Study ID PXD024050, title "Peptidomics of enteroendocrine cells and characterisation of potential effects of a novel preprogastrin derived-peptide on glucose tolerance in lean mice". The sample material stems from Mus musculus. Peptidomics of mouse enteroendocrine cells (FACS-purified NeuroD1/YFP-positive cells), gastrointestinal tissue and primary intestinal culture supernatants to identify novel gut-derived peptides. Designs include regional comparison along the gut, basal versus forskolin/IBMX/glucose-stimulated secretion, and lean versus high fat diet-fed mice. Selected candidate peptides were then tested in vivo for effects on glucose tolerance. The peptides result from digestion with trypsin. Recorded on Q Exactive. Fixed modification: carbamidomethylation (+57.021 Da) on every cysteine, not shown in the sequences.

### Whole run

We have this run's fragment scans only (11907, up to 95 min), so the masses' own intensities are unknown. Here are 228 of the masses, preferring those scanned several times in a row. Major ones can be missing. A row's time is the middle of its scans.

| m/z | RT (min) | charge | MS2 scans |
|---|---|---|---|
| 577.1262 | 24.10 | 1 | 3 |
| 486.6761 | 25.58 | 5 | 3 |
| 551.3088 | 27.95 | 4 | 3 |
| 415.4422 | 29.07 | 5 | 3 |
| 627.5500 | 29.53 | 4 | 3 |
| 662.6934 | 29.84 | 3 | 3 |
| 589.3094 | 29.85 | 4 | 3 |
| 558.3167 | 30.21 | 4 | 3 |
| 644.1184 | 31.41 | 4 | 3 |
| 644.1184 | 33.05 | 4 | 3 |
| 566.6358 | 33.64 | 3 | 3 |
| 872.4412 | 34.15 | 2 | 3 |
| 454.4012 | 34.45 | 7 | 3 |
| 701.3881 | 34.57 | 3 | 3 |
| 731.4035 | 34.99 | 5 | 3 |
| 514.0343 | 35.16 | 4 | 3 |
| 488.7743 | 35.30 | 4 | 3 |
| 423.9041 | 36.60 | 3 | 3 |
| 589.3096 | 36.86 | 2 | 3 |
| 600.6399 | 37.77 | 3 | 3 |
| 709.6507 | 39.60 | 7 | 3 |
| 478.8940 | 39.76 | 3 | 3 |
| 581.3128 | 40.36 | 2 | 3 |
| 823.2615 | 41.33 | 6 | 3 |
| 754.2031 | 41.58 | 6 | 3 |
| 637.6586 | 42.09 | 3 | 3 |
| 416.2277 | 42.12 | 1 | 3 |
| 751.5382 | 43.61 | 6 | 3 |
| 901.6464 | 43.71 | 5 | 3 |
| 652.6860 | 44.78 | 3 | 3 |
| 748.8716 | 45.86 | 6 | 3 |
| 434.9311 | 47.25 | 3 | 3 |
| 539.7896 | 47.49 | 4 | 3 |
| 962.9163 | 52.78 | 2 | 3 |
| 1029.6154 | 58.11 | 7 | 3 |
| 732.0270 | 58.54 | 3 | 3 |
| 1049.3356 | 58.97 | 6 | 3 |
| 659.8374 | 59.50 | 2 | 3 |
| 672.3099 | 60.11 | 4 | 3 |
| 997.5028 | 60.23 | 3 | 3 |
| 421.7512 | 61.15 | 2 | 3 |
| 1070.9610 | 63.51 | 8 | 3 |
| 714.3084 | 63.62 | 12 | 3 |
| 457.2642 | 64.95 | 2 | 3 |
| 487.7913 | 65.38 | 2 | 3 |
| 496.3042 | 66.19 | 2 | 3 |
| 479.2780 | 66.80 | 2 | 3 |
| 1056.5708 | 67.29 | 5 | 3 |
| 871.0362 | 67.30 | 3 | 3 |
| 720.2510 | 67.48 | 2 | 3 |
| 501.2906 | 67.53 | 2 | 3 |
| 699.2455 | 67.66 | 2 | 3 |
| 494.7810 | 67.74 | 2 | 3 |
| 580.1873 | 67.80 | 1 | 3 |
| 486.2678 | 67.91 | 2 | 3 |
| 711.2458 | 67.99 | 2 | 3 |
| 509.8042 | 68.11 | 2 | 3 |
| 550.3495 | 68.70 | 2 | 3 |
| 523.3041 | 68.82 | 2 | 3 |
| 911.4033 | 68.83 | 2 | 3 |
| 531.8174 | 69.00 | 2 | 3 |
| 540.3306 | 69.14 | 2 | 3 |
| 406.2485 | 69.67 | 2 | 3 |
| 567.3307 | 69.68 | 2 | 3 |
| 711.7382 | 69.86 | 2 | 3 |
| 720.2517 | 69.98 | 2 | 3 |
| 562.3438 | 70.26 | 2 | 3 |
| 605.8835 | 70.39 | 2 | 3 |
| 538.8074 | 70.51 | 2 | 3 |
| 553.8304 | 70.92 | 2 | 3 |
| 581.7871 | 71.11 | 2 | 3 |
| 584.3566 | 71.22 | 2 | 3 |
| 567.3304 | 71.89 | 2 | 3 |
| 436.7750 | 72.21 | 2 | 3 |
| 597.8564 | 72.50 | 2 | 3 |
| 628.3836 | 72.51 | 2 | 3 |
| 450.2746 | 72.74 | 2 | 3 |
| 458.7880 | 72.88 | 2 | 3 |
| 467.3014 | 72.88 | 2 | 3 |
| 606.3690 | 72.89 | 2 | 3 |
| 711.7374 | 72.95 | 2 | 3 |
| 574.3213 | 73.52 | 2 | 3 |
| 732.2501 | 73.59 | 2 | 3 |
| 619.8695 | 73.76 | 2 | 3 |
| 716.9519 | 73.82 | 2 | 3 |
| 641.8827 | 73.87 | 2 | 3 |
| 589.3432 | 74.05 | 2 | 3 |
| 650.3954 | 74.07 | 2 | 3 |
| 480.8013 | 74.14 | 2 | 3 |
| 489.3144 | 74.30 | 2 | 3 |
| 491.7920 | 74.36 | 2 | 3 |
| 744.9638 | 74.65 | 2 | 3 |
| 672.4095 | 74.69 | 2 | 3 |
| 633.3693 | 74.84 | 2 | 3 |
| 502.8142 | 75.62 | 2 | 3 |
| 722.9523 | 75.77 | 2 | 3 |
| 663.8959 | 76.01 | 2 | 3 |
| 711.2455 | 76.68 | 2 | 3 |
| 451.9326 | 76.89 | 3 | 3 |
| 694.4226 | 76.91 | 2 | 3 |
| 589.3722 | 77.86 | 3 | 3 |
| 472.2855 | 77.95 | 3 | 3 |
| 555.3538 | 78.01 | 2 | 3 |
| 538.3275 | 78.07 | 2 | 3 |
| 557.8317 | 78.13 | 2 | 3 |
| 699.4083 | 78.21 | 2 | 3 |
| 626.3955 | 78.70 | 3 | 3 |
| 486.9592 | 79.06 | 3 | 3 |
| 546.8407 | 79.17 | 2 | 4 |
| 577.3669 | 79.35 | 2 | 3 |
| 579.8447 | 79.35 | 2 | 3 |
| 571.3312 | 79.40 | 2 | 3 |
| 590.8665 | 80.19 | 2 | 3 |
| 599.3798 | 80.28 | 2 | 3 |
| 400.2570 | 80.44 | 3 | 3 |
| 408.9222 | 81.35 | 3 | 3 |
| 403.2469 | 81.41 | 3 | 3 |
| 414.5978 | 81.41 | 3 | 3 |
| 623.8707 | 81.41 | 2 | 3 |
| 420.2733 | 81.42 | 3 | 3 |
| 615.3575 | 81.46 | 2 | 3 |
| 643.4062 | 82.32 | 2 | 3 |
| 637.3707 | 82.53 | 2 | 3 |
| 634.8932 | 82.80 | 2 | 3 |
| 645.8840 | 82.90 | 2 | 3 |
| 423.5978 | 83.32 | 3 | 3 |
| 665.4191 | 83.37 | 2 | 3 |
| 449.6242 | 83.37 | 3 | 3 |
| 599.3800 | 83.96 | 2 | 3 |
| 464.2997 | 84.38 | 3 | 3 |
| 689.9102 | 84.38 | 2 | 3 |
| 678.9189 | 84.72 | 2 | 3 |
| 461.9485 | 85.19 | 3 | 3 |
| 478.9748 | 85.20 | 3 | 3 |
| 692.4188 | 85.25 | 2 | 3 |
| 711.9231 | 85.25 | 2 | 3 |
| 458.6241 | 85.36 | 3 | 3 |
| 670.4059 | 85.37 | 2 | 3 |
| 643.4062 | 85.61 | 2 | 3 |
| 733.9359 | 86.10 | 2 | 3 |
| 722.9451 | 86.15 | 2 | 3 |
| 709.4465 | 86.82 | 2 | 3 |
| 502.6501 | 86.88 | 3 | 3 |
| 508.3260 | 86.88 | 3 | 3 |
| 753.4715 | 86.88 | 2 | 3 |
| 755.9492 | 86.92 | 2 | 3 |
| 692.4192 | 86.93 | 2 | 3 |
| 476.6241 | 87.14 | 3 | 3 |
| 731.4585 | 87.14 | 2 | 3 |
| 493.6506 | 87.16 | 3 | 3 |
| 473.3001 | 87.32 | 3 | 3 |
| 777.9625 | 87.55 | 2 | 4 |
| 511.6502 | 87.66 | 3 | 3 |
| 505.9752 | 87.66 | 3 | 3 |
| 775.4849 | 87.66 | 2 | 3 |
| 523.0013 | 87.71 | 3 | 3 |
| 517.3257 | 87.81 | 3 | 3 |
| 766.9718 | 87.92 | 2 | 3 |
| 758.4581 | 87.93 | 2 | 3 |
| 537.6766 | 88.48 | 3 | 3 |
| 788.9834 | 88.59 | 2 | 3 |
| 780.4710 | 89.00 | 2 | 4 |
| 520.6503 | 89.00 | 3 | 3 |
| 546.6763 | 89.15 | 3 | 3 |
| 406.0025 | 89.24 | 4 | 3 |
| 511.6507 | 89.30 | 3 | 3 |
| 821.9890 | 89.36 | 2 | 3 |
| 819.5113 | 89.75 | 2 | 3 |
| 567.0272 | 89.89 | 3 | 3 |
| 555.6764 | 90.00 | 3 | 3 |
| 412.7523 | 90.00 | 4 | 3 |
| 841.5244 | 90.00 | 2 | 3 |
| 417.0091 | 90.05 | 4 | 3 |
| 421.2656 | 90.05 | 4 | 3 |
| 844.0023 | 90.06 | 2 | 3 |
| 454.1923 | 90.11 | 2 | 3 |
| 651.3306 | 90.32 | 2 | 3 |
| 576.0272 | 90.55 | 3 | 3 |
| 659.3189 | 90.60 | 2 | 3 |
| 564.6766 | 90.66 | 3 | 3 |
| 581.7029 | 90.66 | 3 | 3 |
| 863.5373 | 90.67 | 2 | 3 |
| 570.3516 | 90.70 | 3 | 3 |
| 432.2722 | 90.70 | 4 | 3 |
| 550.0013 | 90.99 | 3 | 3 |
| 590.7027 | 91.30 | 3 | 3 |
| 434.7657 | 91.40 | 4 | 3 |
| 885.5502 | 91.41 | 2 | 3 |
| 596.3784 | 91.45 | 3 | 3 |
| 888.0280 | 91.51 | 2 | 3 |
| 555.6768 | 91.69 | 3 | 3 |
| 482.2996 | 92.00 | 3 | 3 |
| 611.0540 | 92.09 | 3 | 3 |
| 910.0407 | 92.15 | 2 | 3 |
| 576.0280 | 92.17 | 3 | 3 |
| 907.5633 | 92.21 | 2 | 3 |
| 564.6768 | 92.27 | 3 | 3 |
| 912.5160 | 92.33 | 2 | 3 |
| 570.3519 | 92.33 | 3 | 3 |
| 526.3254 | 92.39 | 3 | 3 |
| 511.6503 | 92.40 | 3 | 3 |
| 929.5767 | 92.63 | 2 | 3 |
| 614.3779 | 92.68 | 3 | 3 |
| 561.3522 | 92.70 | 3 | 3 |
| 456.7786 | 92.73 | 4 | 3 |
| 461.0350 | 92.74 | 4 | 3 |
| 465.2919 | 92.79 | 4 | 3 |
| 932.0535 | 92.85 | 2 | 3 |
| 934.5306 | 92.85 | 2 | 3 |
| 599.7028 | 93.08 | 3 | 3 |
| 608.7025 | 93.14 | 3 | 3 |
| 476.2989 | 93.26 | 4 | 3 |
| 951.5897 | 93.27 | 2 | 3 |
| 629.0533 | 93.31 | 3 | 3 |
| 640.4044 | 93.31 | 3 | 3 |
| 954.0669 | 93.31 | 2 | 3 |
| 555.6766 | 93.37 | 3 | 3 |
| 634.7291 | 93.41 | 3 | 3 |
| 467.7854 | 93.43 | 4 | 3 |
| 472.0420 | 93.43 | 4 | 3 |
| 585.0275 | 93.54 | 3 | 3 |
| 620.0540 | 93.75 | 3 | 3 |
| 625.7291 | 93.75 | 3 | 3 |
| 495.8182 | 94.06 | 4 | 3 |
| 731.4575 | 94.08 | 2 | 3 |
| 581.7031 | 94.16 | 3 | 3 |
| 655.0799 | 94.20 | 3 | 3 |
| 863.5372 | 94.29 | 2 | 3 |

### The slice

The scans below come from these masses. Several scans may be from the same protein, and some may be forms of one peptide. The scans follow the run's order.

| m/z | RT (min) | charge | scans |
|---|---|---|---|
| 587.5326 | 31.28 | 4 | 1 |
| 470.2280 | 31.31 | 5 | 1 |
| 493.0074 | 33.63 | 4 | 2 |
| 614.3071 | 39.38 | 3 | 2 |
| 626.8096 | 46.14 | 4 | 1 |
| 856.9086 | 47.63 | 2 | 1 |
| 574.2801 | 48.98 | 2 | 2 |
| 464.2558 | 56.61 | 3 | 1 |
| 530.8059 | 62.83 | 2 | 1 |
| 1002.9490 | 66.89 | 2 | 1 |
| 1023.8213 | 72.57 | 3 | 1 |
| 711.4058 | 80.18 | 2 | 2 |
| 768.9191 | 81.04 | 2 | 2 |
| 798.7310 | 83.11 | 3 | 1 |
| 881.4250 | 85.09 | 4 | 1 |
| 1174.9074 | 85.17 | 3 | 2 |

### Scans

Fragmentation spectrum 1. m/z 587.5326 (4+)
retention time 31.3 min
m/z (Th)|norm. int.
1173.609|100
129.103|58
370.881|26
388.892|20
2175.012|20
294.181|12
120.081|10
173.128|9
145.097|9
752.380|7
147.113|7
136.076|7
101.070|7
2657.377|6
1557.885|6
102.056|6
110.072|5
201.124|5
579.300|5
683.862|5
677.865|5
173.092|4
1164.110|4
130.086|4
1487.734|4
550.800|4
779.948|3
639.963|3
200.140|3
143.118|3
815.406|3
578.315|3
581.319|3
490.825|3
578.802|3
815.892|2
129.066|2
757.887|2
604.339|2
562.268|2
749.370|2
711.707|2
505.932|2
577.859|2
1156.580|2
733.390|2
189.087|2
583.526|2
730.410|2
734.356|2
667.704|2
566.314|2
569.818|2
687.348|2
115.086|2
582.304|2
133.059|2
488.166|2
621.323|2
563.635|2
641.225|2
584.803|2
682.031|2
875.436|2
Annotated peaks: {"147.113": "y1", "294.181": "y2", "752.380": "y6", "578.315": "y9^2", "677.865": "y11^2", "757.887": "y12^2", "815.406": "y13^2", "639.963": "y16^3", "2175.012": "y18", "749.370": "y19^3", "562.268": "y19^4", "173.092": "b2", "129.103": "y1-18", "130.086": "y1-17", "145.097": "a2", "101.070": "imm(Q)", "102.056": "imm(E)", "120.081": "imm(F)"}
First choice: TAKECGADCAKFQKSELEFK - confident
Source protein: N-acetylneuraminate-9-phosphate synthase (Nans, Q99J77)

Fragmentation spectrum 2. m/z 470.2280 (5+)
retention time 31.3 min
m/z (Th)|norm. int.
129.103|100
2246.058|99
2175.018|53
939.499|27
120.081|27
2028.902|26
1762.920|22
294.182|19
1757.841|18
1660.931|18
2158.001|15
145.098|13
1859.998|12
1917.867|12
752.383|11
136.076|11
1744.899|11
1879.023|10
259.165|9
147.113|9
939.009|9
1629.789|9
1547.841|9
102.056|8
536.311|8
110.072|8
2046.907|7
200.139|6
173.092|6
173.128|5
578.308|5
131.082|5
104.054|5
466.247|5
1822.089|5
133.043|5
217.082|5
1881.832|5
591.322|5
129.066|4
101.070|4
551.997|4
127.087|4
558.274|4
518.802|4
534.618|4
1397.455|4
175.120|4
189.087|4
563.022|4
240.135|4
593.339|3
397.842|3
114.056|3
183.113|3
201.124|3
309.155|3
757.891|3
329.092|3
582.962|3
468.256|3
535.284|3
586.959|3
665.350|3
Same neutral mass as scan 1, in a different charge state and at about the same time. Recurring here: that scan's b2, y1, y2, y6, y9^2, y12^2 and y18.
Annotated peaks: {"147.113": "y1", "294.182": "y2", "536.311": "y4", "665.350": "y5", "752.383": "y6", "578.308": "y9^2", "757.891": "y12^2", "1629.789": "y13", "1757.841": "y15", "1917.867": "y16", "2046.907": "y17", "2175.018": "y18", "2246.058": "y19", "173.092": "b2", "129.103": "y1-18", "2028.902": "y17-18", "2158.001": "y18-17", "145.098": "a2", "129.066": "internal GA", "189.087": "internal SE-28", "200.139": "internal AK", "217.082": "internal SE", "101.070": "imm(Q)", "102.056": "imm(E)", "120.081": "imm(F)", "133.043": "imm(C(cam))"}
First choice: TAKECGADCAKFQKSELEFK - confident
Source protein: N-acetylneuraminate-9-phosphate synthase (Nans, Q99J77)

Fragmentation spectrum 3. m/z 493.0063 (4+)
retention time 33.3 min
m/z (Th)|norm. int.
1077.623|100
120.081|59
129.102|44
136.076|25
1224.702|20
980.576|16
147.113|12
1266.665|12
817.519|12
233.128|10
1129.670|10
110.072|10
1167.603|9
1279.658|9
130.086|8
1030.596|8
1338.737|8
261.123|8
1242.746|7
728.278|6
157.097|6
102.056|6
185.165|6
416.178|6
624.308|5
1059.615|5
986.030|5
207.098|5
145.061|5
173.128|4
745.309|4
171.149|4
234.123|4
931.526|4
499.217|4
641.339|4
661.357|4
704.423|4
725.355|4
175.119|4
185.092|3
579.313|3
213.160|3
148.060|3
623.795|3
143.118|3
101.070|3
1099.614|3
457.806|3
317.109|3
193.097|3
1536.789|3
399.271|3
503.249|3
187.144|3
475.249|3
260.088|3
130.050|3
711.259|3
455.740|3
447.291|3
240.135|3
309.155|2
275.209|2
Annotated peaks: {"147.113": "y1", "275.209": "y2", "447.291": "y4", "704.423": "y6", "817.519": "y7", "980.576": "y8", "1077.623": "y9", "1224.702": "y10", "1338.737": "y11", "157.097": "b2", "416.178": "b5", "745.309": "b8", "130.086": "y1-17", "1059.615": "y9-18", "661.357": "y11-17^2", "1536.789": "y13-17", "499.217": "b6-18", "728.278": "b8-17", "129.102": "a2", "145.061": "internal GS", "233.128": "internal PY-28", "260.088": "internal SGD", "261.123": "internal PY", "317.109": "internal GSGD", "503.249": "internal PYLE", "102.056": "imm(E)", "120.081": "imm(F)", "136.076": "imm(Y)"}
First choice: VGSGDTNNFPYLEKTAKK - confident
Source protein: N-acetylneuraminate-9-phosphate synthase (Nans, Q99J77)

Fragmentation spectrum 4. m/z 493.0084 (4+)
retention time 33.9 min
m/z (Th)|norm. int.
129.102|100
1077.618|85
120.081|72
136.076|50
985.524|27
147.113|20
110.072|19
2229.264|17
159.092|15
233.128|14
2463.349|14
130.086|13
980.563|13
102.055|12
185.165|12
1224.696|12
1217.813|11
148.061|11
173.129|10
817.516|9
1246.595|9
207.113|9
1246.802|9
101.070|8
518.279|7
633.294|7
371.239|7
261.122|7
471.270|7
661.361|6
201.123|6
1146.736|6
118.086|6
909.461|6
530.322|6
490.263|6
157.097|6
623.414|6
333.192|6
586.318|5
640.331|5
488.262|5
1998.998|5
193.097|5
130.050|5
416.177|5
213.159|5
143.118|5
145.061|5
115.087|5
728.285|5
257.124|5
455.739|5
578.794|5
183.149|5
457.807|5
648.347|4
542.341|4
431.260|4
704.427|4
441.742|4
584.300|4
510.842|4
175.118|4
Same precursor as scan 3. Recurring here: that scan's b2, b5, y1, y6, y7, y8, y9 and y10.
Annotated peaks: {"147.113": "y1", "704.427": "y6", "817.516": "y7", "980.563": "y8", "1077.618": "y9", "1224.696": "y10", "157.097": "b2", "416.177": "b5", "130.086": "y1-17", "530.322": "y9-18^2", "661.361": "y11-17^2", "728.285": "b8-17", "129.102": "a2", "145.061": "internal GS", "233.128": "internal PY-28", "261.122": "internal PY", "102.055": "imm(E)", "120.081": "imm(F)", "136.076": "imm(Y)"}
First choice: VGSGDTNNFPYLEKTAKK - probable
Source protein: N-acetylneuraminate-9-phosphate synthase (Nans, Q99J77)

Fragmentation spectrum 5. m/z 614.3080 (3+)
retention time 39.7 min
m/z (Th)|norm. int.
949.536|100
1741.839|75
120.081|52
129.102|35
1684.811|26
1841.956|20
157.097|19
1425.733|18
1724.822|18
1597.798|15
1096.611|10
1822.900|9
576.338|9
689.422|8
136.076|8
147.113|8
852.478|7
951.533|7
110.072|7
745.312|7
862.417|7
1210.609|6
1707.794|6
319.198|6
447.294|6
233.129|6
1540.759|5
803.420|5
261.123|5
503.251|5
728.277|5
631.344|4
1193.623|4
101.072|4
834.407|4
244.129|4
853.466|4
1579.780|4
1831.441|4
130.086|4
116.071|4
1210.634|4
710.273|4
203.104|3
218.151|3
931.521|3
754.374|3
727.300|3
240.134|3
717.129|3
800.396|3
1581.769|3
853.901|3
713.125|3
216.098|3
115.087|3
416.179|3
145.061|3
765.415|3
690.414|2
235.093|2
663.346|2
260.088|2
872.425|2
Compared with scan 3, the neutral mass is about 128.09 Da lighter. The peaks in common include that scan's b2, b5, b8 and y1. Shifted by that mass: scan 3's y4 to 319.198 (y3 here), y6 to 576.338 (y5 here), y7 to 689.422 (y6 here), y8 to 852.478 (y7 here), y9 to 949.536 (y8 here).
Annotated peaks: {"147.113": "y1", "218.151": "y2", "319.198": "y3", "447.294": "y4", "576.338": "y5", "689.422": "y6", "852.478": "y7", "949.536": "y8", "1096.611": "y9", "1210.634": "y10", "1425.733": "y12", "1540.759": "y13", "1597.798": "y14", "1684.811": "y15", "1741.839": "y16", "157.097": "b2", "244.129": "b3", "416.179": "b5", "745.312": "b8", "130.086": "y1-17", "931.521": "y8-18", "1193.623": "y10-17", "1579.780": "y14-18", "834.407": "y15-17^2", "1724.822": "y16-17", "862.417": "y16-18^2", "727.300": "b8-18", "728.277": "b8-17", "129.102": "a2", "145.061": "internal GS", "216.098": "internal TN", "233.129": "internal PY-28", "260.088": "internal SGD", "261.123": "internal PY", "503.251": "internal PYLE", "631.344": "internal PYLEK", "120.081": "imm(F)", "136.076": "imm(Y)"}
First choice: VGSGDTNNFPYLEKTAK - confident
Source protein: N-acetylneuraminate-9-phosphate synthase (Nans, Q99J77)

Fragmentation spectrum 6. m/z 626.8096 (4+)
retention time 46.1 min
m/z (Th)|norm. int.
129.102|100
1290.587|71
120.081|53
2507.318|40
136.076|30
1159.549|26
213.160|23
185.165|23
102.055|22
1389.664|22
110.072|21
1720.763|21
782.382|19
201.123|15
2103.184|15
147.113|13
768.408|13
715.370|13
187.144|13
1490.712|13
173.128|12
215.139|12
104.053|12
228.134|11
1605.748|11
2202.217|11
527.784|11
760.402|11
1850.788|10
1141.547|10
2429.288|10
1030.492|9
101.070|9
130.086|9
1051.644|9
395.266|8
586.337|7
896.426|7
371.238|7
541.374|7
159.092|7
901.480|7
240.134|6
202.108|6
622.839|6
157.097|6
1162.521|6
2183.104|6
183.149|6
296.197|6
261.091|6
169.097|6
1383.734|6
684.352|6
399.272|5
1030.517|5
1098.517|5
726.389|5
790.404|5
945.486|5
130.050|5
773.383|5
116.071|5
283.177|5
Annotated peaks: {"147.113": "y1", "586.337": "y5", "715.370": "y6", "901.480": "y8", "1030.517": "y9", "1159.549": "y10", "1290.587": "y11", "1389.664": "y12", "1490.712": "y13", "1605.748": "y14", "1720.763": "y15", "213.160": "b2", "129.102": "y1-18", "130.086": "y1-17", "1141.547": "y10-18", "395.266": "b4-18", "185.165": "a2", "102.055": "imm(E)", "104.053": "imm(M)", "110.072": "imm(H)"}
First choice: VLVTIEEDDTVMEESVESHSKK - confident
Source protein: N-acetylneuraminate-9-phosphate synthase (Nans, Q99J77)

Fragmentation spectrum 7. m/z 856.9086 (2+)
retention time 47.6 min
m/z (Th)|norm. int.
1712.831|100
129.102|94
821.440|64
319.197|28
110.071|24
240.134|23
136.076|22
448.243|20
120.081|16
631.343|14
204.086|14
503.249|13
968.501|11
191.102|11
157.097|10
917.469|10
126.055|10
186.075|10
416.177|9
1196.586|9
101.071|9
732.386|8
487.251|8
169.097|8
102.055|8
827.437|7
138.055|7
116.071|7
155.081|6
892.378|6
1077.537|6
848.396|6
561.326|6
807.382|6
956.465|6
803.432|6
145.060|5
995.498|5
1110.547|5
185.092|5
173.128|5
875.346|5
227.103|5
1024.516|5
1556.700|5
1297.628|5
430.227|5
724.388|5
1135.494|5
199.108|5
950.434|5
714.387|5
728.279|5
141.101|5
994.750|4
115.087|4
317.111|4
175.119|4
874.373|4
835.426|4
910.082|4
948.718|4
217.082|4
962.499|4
Relative to scan 5, the neutral mass is about 128.10 Da lighter. Recurring here: that scan's b2 and b5. Moved by the same mass: that scan's y3 to 191.102 (y2 here), y4 to 319.197 (y3 here), y5 to 448.243 (y4 here), y6 to 561.326 (y5 here), y7 to 724.388 (y6 here).
Annotated peaks: {"191.102": "y2", "319.197": "y3", "448.243": "y4", "561.326": "y5", "724.388": "y6", "821.440": "y7", "968.501": "y8", "1196.586": "y10", "1297.628": "y11", "1556.700": "y14", "807.382": "y15^2", "157.097": "b2", "416.177": "b5", "892.378": "b9", "430.227": "y4-18", "803.432": "y7-18", "728.279": "b8-17", "874.373": "b9-18", "875.346": "b9-17", "129.102": "a2", "848.396": "p-17^2", "145.060": "internal GS", "217.082": "internal DT", "317.111": "internal GSGD", "503.249": "internal PYLE", "631.343": "internal PYLEK", "102.055": "imm(E)", "120.081": "imm(F)", "136.076": "imm(Y)"}
First choice: VGSGDTNNFPYLEKTA - confident
Source protein: N-acetylneuraminate-9-phosphate synthase (Nans, Q99J77)

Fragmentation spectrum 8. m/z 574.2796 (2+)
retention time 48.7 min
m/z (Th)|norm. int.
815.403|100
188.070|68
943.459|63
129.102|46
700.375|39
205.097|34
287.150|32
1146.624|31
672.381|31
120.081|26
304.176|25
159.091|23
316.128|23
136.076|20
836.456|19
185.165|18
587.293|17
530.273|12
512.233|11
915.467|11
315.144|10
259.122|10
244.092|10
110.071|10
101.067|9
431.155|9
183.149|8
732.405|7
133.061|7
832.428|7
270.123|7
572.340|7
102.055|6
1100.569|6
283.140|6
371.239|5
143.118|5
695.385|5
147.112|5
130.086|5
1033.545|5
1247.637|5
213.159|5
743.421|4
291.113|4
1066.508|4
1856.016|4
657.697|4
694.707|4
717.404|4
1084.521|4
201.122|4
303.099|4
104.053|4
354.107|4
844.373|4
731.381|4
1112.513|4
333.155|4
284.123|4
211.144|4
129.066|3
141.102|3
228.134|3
Annotated peaks: {"205.097": "y1", "333.155": "y2", "304.176": "b2", "530.273": "b4", "587.293": "b5", "700.375": "b6", "815.403": "b7", "943.459": "b8", "315.144": "y2-18", "316.128": "y2-17", "431.155": "y3-17", "287.150": "b2-17", "672.381": "a6", "915.467": "a8", "244.092": "internal DQ", "284.123": "internal PEG", "512.233": "internal PEGLD", "102.055": "imm(E)", "120.081": "imm(F)", "159.091": "imm(W)"}
First choice: FRPEGLDQW - confident
Source protein: Peptide YY (Pyy, Q9EPS2)

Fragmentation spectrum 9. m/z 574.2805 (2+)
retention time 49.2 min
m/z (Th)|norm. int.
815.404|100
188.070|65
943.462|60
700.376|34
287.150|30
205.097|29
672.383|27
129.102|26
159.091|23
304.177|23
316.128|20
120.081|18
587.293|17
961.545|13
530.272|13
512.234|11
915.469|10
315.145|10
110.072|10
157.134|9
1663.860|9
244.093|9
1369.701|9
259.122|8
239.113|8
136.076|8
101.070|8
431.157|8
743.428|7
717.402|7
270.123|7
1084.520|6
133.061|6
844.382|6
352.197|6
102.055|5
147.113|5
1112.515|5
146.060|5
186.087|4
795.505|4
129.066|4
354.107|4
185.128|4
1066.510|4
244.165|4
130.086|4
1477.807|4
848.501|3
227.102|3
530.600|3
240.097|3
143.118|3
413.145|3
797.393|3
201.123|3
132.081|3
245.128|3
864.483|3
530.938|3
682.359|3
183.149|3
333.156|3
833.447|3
The same precursor as scan 8. Shared peaks include scan 8's b2, b4, b5, b6, b7, b8, y1 and y2.
Annotated peaks: {"205.097": "y1", "333.156": "y2", "844.382": "y7", "304.177": "b2", "530.272": "b4", "587.293": "b5", "700.376": "b6", "815.404": "b7", "943.462": "b8", "315.145": "y2-18", "316.128": "y2-17", "431.157": "y3-17", "287.150": "b2-17", "797.393": "b7-18", "672.383": "a6", "915.469": "a8", "227.102": "internal PE", "244.093": "internal DQ", "512.234": "internal PEGLD", "101.070": "imm(Q)", "102.055": "imm(E)", "120.081": "imm(F)", "159.091": "imm(W)"}
First choice: FRPEGLDQW - confident
Source protein: Peptide YY (Pyy, Q9EPS2)

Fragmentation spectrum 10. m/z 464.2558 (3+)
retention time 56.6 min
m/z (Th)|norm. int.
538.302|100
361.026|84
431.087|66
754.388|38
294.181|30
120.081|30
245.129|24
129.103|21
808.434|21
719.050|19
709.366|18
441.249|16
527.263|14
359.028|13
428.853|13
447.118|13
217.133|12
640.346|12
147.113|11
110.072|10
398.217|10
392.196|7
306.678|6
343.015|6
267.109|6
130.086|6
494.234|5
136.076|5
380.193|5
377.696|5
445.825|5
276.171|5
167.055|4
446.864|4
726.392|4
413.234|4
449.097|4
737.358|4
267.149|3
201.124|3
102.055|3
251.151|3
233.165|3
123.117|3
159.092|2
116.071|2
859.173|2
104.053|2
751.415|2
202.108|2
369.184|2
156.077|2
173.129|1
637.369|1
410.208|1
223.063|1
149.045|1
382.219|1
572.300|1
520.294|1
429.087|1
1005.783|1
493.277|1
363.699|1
Annotated peaks: {"147.113": "y1", "294.181": "y2", "441.249": "y3", "538.302": "y4", "637.369": "y5", "751.415": "y6", "398.217": "b3", "527.263": "b4", "640.346": "b5", "754.388": "b6", "377.696": "b6^2", "129.103": "y1-18", "130.086": "y1-17", "276.171": "y2-18", "520.294": "y4-18", "737.358": "b6-17", "369.184": "b6-17^2", "233.165": "a2", "726.392": "a6", "217.133": "internal PF-28", "245.129": "internal PF", "251.151": "internal LH", "267.109": "internal HE", "380.193": "internal LHE", "392.196": "internal PFF", "493.277": "internal LHEL", "494.234": "internal HELN", "102.055": "imm(E)", "110.072": "imm(H)", "120.081": "imm(F)"}
First choice: FLHELNVPFFK - confident
Source protein: N-acetylneuraminate-9-phosphate synthase (Nans, Q99J77)

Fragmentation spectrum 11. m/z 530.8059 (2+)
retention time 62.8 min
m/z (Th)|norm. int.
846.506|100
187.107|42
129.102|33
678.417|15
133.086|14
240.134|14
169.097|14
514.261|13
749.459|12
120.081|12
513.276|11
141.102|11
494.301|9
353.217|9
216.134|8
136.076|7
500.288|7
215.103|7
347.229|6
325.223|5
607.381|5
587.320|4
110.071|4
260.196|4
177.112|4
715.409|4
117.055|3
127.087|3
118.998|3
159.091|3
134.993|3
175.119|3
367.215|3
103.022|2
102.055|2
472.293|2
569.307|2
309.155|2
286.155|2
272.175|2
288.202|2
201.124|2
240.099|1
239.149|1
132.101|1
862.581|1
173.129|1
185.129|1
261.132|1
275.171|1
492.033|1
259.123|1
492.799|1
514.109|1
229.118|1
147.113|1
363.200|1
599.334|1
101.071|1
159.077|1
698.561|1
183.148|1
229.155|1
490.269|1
Annotated peaks: {"132.101": "y1", "260.196": "y2", "347.229": "y3", "494.301": "y4", "607.381": "y5", "678.417": "y6", "749.459": "y7", "846.506": "y8", "215.103": "b2", "187.107": "a2", "141.102": "internal PA-28", "169.097": "internal PA", "185.129": "internal AL", "216.134": "internal SK", "240.134": "internal PAA", "353.217": "internal PAAL", "363.200": "internal FSK", "500.288": "internal PAALF", "587.320": "internal PAALFS", "120.081": "imm(F)"}
First choice: DVPAALFSKL - confident
Source protein: Peptide YY (Pyy, Q9EPS2)

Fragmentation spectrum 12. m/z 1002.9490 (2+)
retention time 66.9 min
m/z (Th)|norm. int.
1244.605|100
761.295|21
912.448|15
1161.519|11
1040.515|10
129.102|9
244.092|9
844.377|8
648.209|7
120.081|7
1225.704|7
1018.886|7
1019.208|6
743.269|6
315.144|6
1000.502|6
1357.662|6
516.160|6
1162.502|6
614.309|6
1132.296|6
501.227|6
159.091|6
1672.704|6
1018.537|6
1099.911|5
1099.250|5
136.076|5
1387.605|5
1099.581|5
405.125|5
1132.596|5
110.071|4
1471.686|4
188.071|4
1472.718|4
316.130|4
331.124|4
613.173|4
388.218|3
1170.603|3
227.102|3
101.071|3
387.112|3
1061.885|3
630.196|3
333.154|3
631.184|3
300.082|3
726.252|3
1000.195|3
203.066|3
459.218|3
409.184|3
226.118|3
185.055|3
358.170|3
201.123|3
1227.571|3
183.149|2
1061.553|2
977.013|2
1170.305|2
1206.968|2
Compared with scan 9, the neutral mass is about 857.34 Da heavier. Recurring here: that scan's y2 and y7. Moved by the same mass: scan 9's b2 to 1161.519 (b10 here), b4 to 1387.605 (b12 here).
Annotated peaks: {"333.154": "y2", "844.377": "y7", "1244.605": "y10", "203.066": "b2", "405.125": "b4", "648.209": "b6", "761.295": "b7", "1161.519": "b10", "1387.605": "b12", "315.144": "y2-18", "316.130": "y2-17", "1227.571": "y10-17", "185.055": "b2-18", "300.082": "b3-18", "387.112": "b4-18", "516.160": "b5-18", "630.196": "b6-18", "631.184": "b6-17", "227.102": "internal PE", "244.092": "internal EN", "331.124": "internal SEN", "101.071": "imm(Q)", "120.081": "imm(F)", "159.091": "imm(W)"}
First choice: DSDSENLPFRPEGLDQW - confident
Source protein: Peptide YY (Pyy, Q9EPS2)

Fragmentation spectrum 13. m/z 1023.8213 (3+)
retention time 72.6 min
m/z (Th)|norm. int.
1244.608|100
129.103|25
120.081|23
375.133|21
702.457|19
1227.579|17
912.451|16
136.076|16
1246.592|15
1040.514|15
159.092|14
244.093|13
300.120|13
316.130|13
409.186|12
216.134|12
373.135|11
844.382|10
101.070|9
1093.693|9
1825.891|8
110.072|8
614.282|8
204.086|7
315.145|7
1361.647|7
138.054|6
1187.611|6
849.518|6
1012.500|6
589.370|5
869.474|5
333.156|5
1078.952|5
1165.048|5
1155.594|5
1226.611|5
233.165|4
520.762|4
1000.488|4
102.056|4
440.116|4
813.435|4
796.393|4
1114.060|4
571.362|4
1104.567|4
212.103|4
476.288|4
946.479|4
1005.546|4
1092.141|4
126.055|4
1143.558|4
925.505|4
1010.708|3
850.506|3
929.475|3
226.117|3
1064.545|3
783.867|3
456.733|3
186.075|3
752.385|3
Against scan 12, the neutral mass is about 1064.56 Da heavier. The peaks in common include that scan's y2, y7 and y10. Shifted by that mass: scan 12's b7 to 1825.891 (b16 here).
Annotated peaks: {"333.156": "y2", "844.382": "y7", "1000.488": "y8", "1244.608": "y10", "1361.647": "y23^2", "476.288": "b4", "589.370": "b5", "702.457": "b6", "849.518": "b7", "1825.891": "b16", "1226.611": "b21^2", "315.145": "y2-18", "316.130": "y2-17", "1227.579": "y10-17", "571.362": "b5-18", "1104.567": "b19-18^2", "1246.592": "b22-17^2", "233.165": "a2", "216.134": "internal SK", "244.093": "internal EN", "101.070": "imm(Q)", "102.056": "imm(E)", "120.081": "imm(F)", "159.092": "imm(W)"}
First choice: LFSKLLFTDDSDSENLPFRPEGLDQW - probable
Source protein: Peptide YY (Pyy, Q9EPS2)

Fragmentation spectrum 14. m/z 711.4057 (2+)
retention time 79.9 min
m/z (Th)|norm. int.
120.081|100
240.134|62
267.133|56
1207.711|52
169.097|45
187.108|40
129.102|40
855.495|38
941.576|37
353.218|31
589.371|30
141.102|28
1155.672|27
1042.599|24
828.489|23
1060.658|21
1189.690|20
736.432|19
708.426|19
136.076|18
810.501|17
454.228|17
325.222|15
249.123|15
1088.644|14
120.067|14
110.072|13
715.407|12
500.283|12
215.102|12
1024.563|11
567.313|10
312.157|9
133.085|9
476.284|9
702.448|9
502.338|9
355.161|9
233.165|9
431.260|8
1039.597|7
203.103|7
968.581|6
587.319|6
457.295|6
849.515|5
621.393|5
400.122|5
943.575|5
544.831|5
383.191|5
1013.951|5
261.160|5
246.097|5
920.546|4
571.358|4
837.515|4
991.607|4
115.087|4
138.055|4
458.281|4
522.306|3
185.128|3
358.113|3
Against scan 11, the neutral mass is about 361.20 Da heavier. The peaks in common include scan 11's b2. Shifted by that mass: scan 11's y2 to 621.393 (y5 here), y3 to 708.426 (y6 here), y4 to 855.495 (y7 here), y5 to 968.581 (y8 here), y8 to 1207.711 (y11 here).
Annotated peaks: {"120.067": "y1", "267.133": "y2", "621.393": "y5", "708.426": "y6", "855.495": "y7", "968.581": "y8", "1207.711": "y11", "215.102": "b2", "312.157": "b3", "383.191": "b4", "454.228": "b5", "567.313": "b6", "1042.599": "b10", "1155.672": "b11", "249.123": "y2-18", "476.284": "y8-17^2", "1189.690": "y11-18", "187.108": "a2", "141.102": "internal PA-28", "169.097": "internal PA", "185.128": "internal AL", "233.165": "internal LF-28", "240.134": "internal PAA", "261.160": "internal LF", "353.218": "internal PAAL", "500.283": "internal PAALF", "502.338": "internal KLLF", "587.319": "internal PAALFS", "120.081": "imm(F)"}
First choice: DVPAALFSKLLFT - confident
Source protein: Peptide YY (Pyy, Q9EPS2)

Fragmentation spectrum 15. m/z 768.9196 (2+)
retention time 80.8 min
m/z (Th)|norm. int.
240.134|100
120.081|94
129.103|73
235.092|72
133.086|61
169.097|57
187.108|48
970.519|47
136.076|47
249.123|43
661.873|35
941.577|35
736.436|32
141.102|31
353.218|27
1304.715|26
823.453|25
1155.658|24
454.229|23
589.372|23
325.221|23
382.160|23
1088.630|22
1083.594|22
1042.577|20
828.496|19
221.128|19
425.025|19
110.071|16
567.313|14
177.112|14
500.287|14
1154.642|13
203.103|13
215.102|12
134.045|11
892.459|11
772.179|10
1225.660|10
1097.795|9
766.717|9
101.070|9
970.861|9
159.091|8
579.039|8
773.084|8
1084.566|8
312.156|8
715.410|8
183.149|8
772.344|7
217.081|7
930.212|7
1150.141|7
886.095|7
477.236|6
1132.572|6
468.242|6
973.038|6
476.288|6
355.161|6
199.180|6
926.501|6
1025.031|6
Relative to scan 14, this peptide measures about 115.03 Da heavier. The peaks in common include that scan's b2, b3, b5, b6, b10 and b11. Moved by the same mass: scan 14's y1 to 235.092 (y2 here), y2 to 382.160 (y3 here), y5 to 736.436 (y6 here), y6 to 823.453 (y7 here), y7 to 970.519 (y8 here).
Annotated peaks: {"134.045": "y1", "235.092": "y2", "382.160": "y3", "736.436": "y6", "823.453": "y7", "970.519": "y8", "1083.594": "y9", "1154.642": "y10", "1225.660": "y11", "661.873": "y12^2", "215.102": "b2", "312.156": "b3", "454.229": "b5", "567.313": "b6", "1042.577": "b10", "1155.658": "b11", "217.081": "y2-18", "477.236": "y4-18", "1304.715": "y12-18", "187.108": "a2", "141.102": "internal PA-28", "169.097": "internal PA", "221.128": "internal FT-28", "240.134": "internal PAA", "249.123": "internal FT", "353.218": "internal PAAL", "476.288": "internal LFSK", "500.287": "internal PAALF", "120.081": "imm(F)"}
First choice: DVPAALFSKLLFTD - confident
Source protein: Peptide YY (Pyy, Q9EPS2)

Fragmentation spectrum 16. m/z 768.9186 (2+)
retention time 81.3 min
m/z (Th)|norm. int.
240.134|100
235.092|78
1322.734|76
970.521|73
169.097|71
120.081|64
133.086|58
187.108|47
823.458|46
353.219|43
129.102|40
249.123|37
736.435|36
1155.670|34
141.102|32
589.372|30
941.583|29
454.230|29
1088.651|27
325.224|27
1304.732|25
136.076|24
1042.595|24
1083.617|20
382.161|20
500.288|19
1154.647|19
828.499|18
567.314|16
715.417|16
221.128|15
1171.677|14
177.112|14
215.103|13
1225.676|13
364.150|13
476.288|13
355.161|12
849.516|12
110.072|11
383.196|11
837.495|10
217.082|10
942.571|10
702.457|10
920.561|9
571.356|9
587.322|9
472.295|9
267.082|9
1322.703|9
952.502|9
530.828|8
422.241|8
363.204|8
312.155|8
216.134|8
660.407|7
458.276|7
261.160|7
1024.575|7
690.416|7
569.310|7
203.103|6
The same precursor as scan 15. Shared peaks include scan 15's y2, y3, y6, y7, y8, y9, y10 and y11.
Annotated peaks: {"235.092": "y2", "382.161": "y3", "736.435": "y6", "823.458": "y7", "970.521": "y8", "1083.617": "y9", "1154.647": "y10", "1225.676": "y11", "1322.734": "y12", "215.103": "b2", "312.155": "b3", "383.196": "b4", "454.230": "b5", "567.314": "b6", "1042.595": "b10", "1155.670": "b11", "217.082": "y2-18", "364.150": "y3-18", "952.502": "y8-18", "569.310": "y10-17^2", "1304.732": "y12-18", "1024.575": "b10-18", "187.108": "a2", "141.102": "internal PA-28", "169.097": "internal PA", "216.134": "internal SK", "221.128": "internal FT-28", "240.134": "internal PAA", "249.123": "internal FT", "261.160": "internal LF", "353.219": "internal PAAL", "363.204": "internal FSK", "476.288": "internal LFSK", "500.288": "internal PAALF", "587.322": "internal PAALFS", "120.081": "imm(F)"}
First choice: DVPAALFSKLLFTD - confident
Source protein: Peptide YY (Pyy, Q9EPS2)

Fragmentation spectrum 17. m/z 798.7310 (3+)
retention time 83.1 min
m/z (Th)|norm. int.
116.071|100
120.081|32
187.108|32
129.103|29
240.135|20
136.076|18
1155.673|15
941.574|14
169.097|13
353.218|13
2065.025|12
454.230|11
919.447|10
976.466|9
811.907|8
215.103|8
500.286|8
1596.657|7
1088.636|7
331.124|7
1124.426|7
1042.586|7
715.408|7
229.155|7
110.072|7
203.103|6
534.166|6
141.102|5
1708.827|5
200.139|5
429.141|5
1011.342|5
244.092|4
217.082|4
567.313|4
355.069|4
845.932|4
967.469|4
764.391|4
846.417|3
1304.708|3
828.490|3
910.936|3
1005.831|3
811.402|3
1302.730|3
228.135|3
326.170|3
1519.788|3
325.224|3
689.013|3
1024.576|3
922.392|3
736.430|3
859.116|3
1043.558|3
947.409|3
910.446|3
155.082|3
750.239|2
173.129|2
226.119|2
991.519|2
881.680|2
Against scan 15, the neutral mass is about 857.35 Da heavier. Recurring here: that scan's b2, b5, b6, b10 and b11.
Annotated peaks: {"116.071": "y1", "229.155": "y2", "215.103": "b2", "454.230": "b5", "567.313": "b6", "1042.586": "b10", "1155.673": "b11", "1302.730": "b12", "326.170": "y3-17", "2065.025": "y19-18", "1024.576": "b10-18", "187.108": "a2", "141.102": "internal PA-28", "169.097": "internal PA", "200.139": "internal NL-28", "217.082": "internal TD", "228.135": "internal NL", "240.135": "internal PAA", "244.092": "internal EN", "331.124": "internal SEN", "353.218": "internal PAAL", "500.286": "internal PAALF", "120.081": "imm(F)"}
First choice: DVPAALFSKLLFTDDSDSENLP - probable
Source protein: Peptide YY (Pyy, Q9EPS2)

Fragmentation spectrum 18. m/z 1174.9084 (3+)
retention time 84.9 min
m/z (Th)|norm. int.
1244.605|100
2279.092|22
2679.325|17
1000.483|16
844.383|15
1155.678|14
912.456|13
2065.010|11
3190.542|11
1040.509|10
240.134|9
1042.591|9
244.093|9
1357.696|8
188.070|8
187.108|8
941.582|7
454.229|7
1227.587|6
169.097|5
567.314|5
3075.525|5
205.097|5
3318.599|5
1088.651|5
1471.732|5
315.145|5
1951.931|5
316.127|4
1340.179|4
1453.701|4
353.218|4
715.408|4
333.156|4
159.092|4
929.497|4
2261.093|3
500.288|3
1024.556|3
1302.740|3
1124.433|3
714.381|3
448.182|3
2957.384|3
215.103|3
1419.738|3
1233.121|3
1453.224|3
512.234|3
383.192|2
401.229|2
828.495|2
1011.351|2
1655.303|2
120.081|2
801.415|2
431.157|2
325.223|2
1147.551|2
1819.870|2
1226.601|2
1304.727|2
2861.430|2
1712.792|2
Against scan 13, the neutral mass is about 453.26 Da heavier. Recurring here: that scan's y2, y7, y8 and y10. Shifted by that mass, divided by the ion's charge: scan 13's b21^2 to 1453.224 (b26^2 here).
Annotated peaks: {"205.097": "y1", "333.156": "y2", "448.182": "y3", "844.383": "y7", "1000.483": "y8", "1147.551": "y9", "1244.605": "y10", "1357.696": "y11", "1471.732": "y12", "215.103": "b2", "383.192": "b4", "454.229": "b5", "567.314": "b6", "714.381": "b7", "801.415": "b8", "1042.591": "b10", "1155.678": "b11", "1302.740": "b12", "2279.092": "b21", "2679.325": "b24", "1340.179": "b24^2", "1453.224": "b26^2", "3075.525": "b28", "3190.542": "b29", "3318.599": "b30", "315.145": "y2-18", "316.127": "y2-17", "431.157": "y3-17", "1226.601": "y10-18", "1227.587": "y10-17", "2261.093": "b21-18", "187.108": "a2", "169.097": "internal PA", "240.134": "internal PAA", "244.093": "internal EN", "353.218": "internal PAAL", "401.229": "internal PFR", "500.288": "internal PAALF", "512.234": "internal PEGLD", "120.081": "imm(F)", "159.092": "imm(W)"}
First choice: DVPAALFSKLLFTDDSDSENLPFRPEGLDQW - confident
Source protein: Peptide YY (Pyy, Q9EPS2)

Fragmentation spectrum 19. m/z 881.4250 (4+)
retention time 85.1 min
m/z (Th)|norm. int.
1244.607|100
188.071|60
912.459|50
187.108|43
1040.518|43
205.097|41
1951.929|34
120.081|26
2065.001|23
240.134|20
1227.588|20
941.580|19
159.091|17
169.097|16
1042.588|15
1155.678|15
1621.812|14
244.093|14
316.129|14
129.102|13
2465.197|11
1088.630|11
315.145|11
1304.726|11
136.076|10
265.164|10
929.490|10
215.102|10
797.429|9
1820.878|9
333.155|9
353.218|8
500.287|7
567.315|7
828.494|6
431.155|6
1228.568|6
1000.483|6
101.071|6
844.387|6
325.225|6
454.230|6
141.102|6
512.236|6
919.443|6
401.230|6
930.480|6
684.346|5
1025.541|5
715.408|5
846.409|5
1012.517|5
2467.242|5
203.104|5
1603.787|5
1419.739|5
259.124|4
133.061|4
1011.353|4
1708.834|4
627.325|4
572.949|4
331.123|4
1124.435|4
The same neutral mass as scan 18, in a different charge state and at about the same time. Recurring here: scan 18's b6, b10, b11, y1, y2, y7, y8 and y10.
Annotated peaks: {"205.097": "y1", "333.155": "y2", "844.387": "y7", "1000.483": "y8", "1244.607": "y10", "215.102": "b2", "454.230": "b5", "567.315": "b6", "1042.588": "b10", "1155.678": "b11", "315.145": "y2-18", "316.129": "y2-17", "431.155": "y3-17", "1227.588": "y10-17", "187.108": "a2", "240.134": "internal PAA", "331.123": "internal SEN", "353.218": "internal PAAL", "401.230": "internal PFR", "500.287": "internal PAALF", "512.236": "internal PEGLD", "627.325": "internal PFRPE", "684.346": "internal PFRPEG", "101.071": "imm(Q)", "120.081": "imm(F)", "159.091": "imm(W)"}
First choice: DVPAALFSKLLFTDDSDSENLPFRPEGLDQW - probable
Source protein: Peptide YY (Pyy, Q9EPS2)

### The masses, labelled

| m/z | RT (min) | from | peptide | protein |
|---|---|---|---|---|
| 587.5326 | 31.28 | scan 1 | TAKECGADCAKFQKSELEFK | Nans |
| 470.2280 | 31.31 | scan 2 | TAKECGADCAKFQKSELEFK | Nans |
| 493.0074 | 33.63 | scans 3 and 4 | VGSGDTNNFPYLEKTAKK | Nans |
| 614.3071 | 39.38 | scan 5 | VGSGDTNNFPYLEKTAK | Nans |
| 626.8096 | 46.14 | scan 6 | VLVTIEEDDTVMEESVESHSKK | Nans |
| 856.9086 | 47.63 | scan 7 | VGSGDTNNFPYLEKTA | Nans |
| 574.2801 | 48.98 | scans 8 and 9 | FRPEGLDQW | Pyy |
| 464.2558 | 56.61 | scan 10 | FLHELNVPFFK | Nans |
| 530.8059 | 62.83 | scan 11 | DVPAALFSKL | Pyy |
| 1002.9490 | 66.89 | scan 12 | DSDSENLPFRPEGLDQW | Pyy |
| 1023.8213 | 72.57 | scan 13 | LFSKLLFTDDSDSENLPFRPEGLDQW | Pyy |
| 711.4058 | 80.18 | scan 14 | DVPAALFSKLLFT | Pyy |
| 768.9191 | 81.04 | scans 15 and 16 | DVPAALFSKLLFTD | Pyy |
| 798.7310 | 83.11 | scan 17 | DVPAALFSKLLFTDDSDSENLP | Pyy |
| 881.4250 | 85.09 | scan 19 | DVPAALFSKLLFTDDSDSENLPFRPEGLDQW | Pyy |
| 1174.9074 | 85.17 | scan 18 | DVPAALFSKLLFTDDSDSENLPFRPEGLDQW | Pyy |

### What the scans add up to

- Scans 1, 2, 3, 4, 5, 6, 7 and 10: 6 peptides of N-acetylneuraminate-9-phosphate synthase (Nans, Q99J77). These scans cover residues 42-61, 121-149 and 335-356 of its 359 residues.
- Scans 8, 9, 11, 12, 13, 14, 15, 16, 17, 18 and 19: 8 peptides of Peptide YY (Pyy, Q9EPS2). These scans cover residues 68-98 of its 98 residues.